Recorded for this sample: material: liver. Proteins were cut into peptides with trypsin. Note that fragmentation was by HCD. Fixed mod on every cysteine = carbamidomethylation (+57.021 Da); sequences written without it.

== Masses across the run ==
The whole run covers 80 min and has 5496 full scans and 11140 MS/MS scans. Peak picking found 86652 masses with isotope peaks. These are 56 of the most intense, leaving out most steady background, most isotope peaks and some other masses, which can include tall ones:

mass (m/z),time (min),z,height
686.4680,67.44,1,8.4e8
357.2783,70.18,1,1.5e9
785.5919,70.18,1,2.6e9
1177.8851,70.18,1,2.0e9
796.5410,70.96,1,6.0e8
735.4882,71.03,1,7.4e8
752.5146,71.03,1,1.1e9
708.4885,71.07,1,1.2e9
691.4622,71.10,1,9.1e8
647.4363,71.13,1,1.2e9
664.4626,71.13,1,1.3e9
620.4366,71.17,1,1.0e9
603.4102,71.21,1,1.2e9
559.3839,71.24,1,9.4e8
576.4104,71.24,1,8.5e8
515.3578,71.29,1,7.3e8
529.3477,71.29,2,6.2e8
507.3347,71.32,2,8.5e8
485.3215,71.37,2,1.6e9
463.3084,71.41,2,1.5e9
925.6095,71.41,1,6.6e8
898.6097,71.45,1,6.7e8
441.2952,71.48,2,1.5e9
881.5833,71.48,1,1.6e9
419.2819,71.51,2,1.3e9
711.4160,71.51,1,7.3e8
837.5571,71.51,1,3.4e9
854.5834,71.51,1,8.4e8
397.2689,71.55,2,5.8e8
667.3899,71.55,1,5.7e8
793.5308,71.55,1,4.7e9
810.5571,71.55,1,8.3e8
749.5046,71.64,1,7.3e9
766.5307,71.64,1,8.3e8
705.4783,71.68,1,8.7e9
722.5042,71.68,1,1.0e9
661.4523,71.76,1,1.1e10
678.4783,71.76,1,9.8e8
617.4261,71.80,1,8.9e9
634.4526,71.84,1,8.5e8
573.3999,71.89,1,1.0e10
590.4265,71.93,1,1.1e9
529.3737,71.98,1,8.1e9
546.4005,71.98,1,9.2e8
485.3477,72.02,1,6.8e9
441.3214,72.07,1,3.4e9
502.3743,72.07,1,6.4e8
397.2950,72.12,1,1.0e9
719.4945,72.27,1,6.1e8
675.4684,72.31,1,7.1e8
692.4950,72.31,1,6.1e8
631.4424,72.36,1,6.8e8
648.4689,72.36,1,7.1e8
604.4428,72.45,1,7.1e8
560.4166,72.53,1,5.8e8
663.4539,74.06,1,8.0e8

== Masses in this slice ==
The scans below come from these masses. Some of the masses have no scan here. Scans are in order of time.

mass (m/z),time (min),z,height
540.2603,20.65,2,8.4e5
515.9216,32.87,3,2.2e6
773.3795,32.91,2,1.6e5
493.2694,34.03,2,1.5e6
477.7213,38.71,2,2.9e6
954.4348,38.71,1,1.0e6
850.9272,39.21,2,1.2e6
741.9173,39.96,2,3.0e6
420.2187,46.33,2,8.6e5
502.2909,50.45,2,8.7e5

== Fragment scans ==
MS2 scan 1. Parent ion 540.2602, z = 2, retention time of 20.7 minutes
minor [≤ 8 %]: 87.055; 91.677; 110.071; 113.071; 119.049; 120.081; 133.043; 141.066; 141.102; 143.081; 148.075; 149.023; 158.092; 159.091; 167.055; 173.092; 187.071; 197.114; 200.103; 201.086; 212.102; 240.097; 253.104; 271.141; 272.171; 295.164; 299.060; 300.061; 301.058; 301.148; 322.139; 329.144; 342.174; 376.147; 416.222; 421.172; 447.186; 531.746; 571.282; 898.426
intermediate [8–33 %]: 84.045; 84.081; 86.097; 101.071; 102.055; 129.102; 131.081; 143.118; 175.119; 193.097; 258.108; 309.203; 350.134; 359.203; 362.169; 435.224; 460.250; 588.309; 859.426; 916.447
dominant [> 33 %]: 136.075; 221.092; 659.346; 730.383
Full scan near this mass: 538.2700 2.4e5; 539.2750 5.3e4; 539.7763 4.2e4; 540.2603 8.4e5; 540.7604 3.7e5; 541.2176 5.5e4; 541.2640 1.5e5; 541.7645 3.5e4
Interpreted peaks:
175.119 y1
359.203 y3
460.250 y4
588.309 y5
659.346 y6
730.383 y7
859.426 y8
916.447 y9
221.092 b2
350.134 b3
421.172 b4
158.092 y1-NH3
342.174 y3-NH3
571.282 y5-NH3
193.097 a2
322.139 a3
531.746 precursor-NH3 2+
143.081 int. AA
173.092 int. EA-CO
187.071 int. GE
200.103 int. AQ
201.086 int. EA
240.097 int. GEA-H2O
258.108 int. GEA
271.141 int. AAQ
301.148 int. AQT
329.144 int. GEAA
84.045 immonium E-H2O
101.071 immonium Q
102.055 immonium E
136.075 immonium Y
Suggested sequence: YGEAAQTPSR [0.99]

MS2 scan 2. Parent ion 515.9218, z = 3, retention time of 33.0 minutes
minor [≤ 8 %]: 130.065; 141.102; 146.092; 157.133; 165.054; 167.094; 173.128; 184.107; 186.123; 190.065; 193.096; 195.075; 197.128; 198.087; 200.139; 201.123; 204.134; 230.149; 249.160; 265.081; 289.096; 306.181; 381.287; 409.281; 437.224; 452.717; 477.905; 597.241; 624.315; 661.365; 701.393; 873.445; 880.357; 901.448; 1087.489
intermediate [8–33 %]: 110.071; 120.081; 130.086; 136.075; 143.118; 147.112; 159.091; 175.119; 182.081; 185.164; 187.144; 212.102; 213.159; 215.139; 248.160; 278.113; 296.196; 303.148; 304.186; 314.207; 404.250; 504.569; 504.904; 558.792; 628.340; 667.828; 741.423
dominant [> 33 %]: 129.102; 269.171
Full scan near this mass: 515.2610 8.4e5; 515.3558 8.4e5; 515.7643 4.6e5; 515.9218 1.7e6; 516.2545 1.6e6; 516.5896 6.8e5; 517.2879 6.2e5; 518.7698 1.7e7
Interpreted peaks:
147.112 y1
248.160 y2
404.250 y4
661.365 y6
873.445 y8
437.224 y8 2+
558.792 y10 2+
624.315 y11 2+
667.828 y12 2+
477.905 y13 3+
212.102 b2
129.102 y1-H2O
130.086 y1-NH3
230.149 y2-H2O
195.075 b2-NH3
184.107 a2
159.091 immonium W
Suggested sequence: NPSMSRPDAWGVTK [0.99]

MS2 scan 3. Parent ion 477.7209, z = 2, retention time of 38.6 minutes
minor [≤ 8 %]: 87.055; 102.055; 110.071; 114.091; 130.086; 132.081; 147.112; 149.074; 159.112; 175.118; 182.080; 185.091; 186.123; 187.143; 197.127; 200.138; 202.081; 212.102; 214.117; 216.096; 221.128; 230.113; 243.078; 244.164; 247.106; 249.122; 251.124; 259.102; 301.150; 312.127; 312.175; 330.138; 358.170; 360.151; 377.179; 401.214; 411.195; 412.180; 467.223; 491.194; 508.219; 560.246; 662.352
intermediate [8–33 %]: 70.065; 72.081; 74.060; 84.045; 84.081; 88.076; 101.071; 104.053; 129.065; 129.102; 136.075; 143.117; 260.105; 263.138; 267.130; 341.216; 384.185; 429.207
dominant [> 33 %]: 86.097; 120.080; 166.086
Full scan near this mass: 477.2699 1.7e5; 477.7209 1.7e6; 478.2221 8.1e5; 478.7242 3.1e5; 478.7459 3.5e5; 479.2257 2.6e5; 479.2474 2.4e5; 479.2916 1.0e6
Interpreted peaks:
166.086 y1
267.130 y2
129.065 b2
216.096 b3
330.138 b4
429.207 b5
560.246 b6
249.122 y2-H2O
377.179 y3-H2O
508.219 y4-H2O
312.127 b4-H2O
411.195 b5-H2O
412.180 b5-NH3
101.071 a2
401.214 a5
186.123 int. NV-CO
202.081 int. SN
212.102 int. QT-H2O
214.117 int. NV
230.113 int. QT
259.102 int. GSN
260.105 int. MQ
301.150 int. SNV
358.170 int. GSNV
72.081 immonium V
74.060 immonium T
84.045 immonium Q-NH3
87.055 immonium N
104.053 immonium M
120.080 immonium F
Suggested sequence: AGSNVMQTF [0.99]

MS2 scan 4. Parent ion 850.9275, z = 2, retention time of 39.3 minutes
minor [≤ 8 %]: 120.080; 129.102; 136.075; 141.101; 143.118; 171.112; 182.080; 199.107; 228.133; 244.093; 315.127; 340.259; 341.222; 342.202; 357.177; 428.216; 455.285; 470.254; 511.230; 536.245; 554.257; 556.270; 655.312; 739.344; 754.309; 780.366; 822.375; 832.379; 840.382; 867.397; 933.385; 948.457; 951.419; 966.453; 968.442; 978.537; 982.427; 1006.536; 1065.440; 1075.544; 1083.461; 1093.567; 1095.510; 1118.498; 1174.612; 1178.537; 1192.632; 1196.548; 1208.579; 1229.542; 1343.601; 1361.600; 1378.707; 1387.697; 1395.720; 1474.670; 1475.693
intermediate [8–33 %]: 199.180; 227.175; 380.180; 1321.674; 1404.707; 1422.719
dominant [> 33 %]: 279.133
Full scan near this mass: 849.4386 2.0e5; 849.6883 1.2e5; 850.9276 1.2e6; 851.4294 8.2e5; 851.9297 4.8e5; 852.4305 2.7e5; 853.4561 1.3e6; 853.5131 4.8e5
Interpreted peaks:
182.080 y1
279.133 y2
380.180 y3
832.379 y7
1118.498 y10
1361.600 y12
1474.670 y13
227.175 b2
340.259 b3
455.285 b4
1006.536 b9
1093.567 b10
1192.632 b11
1321.674 b12
1422.719 b13
1229.542 y11-NH3
1343.601 y12-H2O
1075.544 b10-H2O
1174.612 b11-H2O
1404.707 b13-H2O
199.180 a2
978.537 a9
171.112 int. TP-CO
199.107 int. TP
244.093 int. DQ
342.202 int. LLD
357.177 int. LDQ
136.075 immonium Y
Suggested sequence: ILLDQGQTHSVETPY [0.99]

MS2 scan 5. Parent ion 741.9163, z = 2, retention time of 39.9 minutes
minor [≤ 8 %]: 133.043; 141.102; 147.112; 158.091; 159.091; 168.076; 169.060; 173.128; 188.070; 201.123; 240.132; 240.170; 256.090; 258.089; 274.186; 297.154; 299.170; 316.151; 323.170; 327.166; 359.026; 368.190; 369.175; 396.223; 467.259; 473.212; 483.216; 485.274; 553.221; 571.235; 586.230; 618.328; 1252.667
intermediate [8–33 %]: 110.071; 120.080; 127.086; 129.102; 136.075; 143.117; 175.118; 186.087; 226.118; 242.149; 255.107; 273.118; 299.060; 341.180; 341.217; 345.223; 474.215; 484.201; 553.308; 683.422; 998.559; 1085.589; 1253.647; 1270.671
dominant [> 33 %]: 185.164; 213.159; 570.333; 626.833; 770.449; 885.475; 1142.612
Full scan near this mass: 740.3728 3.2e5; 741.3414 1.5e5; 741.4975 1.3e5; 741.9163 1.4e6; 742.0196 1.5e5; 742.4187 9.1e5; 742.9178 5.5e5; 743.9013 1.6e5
Interpreted peaks:
175.118 y1
274.186 y2
345.223 y3
570.333 y5
683.422 y6
770.449 y7
885.475 y8
998.559 y9
1085.589 y10
1142.612 y11
1270.671 y12
213.159 b2
341.217 b3
485.274 b5
158.091 y1-NH3
553.308 y5-NH3
1252.667 y12-H2O
1253.647 y12-NH3
626.833 y12-H2O 2+
467.259 b5-H2O
185.164 a2
173.128 int. SL-CO
186.087 int. QG
201.123 int. SL
226.118 int. PQ
242.149 int. IQ
255.107 int. QGS-H2O
273.118 int. QGS
297.154 int. PQA
299.170 int. IQG
316.151 int. SLD
396.223 int. PQAV
Suggested sequence: VIQGSLDSLPQAVR [0.99]

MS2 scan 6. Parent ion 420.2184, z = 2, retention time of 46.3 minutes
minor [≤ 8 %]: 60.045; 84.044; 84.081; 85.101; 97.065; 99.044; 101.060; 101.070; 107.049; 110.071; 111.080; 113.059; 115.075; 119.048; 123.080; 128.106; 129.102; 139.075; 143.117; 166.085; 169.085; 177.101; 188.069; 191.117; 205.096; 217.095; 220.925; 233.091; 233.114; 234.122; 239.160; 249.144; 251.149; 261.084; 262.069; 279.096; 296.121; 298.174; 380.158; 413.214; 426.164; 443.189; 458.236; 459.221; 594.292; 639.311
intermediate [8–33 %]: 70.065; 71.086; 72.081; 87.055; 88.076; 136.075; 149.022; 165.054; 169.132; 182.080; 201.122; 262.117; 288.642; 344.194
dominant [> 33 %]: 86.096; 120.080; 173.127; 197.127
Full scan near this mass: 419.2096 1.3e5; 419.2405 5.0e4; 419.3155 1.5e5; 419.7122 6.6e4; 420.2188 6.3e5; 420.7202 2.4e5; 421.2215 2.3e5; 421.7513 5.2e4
Interpreted peaks:
182.080 y1
296.121 y2
443.189 y3
639.311 y5
201.122 b2
298.174 b3
279.096 y2-NH3
426.164 y3-NH3
60.045 a1
173.127 a2
169.132 int. PV-CO
197.127 int. PV
234.122 int. FN-CO
262.117 int. FN
344.194 int. PVF
458.236 int. PVFN
70.065 immonium P
72.081 immonium V
86.096 immonium L/I
87.055 immonium N
120.080 immonium F
136.075 immonium Y
Suggested sequence: SIPVFNY [0.50]

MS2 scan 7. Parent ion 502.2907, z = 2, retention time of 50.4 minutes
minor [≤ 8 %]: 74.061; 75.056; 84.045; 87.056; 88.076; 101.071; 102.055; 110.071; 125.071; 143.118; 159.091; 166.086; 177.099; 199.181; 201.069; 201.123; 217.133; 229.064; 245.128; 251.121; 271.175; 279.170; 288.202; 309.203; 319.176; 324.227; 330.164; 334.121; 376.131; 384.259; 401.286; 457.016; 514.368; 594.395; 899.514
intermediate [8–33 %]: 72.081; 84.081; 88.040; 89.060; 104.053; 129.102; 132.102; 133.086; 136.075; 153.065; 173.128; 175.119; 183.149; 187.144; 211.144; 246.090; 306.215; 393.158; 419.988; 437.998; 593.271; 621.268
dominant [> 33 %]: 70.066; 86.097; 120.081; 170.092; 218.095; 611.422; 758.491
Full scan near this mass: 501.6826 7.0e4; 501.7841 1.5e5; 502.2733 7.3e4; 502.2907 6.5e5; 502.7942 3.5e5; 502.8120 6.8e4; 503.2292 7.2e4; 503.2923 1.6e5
Interpreted peaks:
175.119 y1
288.202 y2
401.286 y3
514.368 y4
611.422 y5
306.215 y5 2+
758.491 y6
246.090 b2
393.158 b3
271.175 y2-NH3
384.259 y3-NH3
594.395 y5-NH3
229.064 b2-NH3
376.131 b3-NH3
87.056 a1
218.095 a2
183.149 int. PI-CO
211.144 int. PI
217.133 int. FP-CO
245.128 int. FP
324.227 int. PIL
70.066 immonium P
86.097 immonium L/I
104.053 immonium M
120.081 immonium F
Suggested sequence: NMFPILLR [0.99]

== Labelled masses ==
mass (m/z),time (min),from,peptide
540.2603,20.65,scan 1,YGEAAQTPSR
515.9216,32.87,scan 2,NPSMSRPDAWGVTK
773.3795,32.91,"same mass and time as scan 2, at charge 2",NPSMSRPDAWGVTK
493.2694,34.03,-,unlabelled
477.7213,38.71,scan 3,AGSNVMQTF
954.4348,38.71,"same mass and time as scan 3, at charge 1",AGSNVMQTF
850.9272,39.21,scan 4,ILLDQGQTHSVETPY
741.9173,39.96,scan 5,VIQGSLDSLPQAVR
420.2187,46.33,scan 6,SIPVFNY (only a guess)
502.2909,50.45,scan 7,NMFPILLR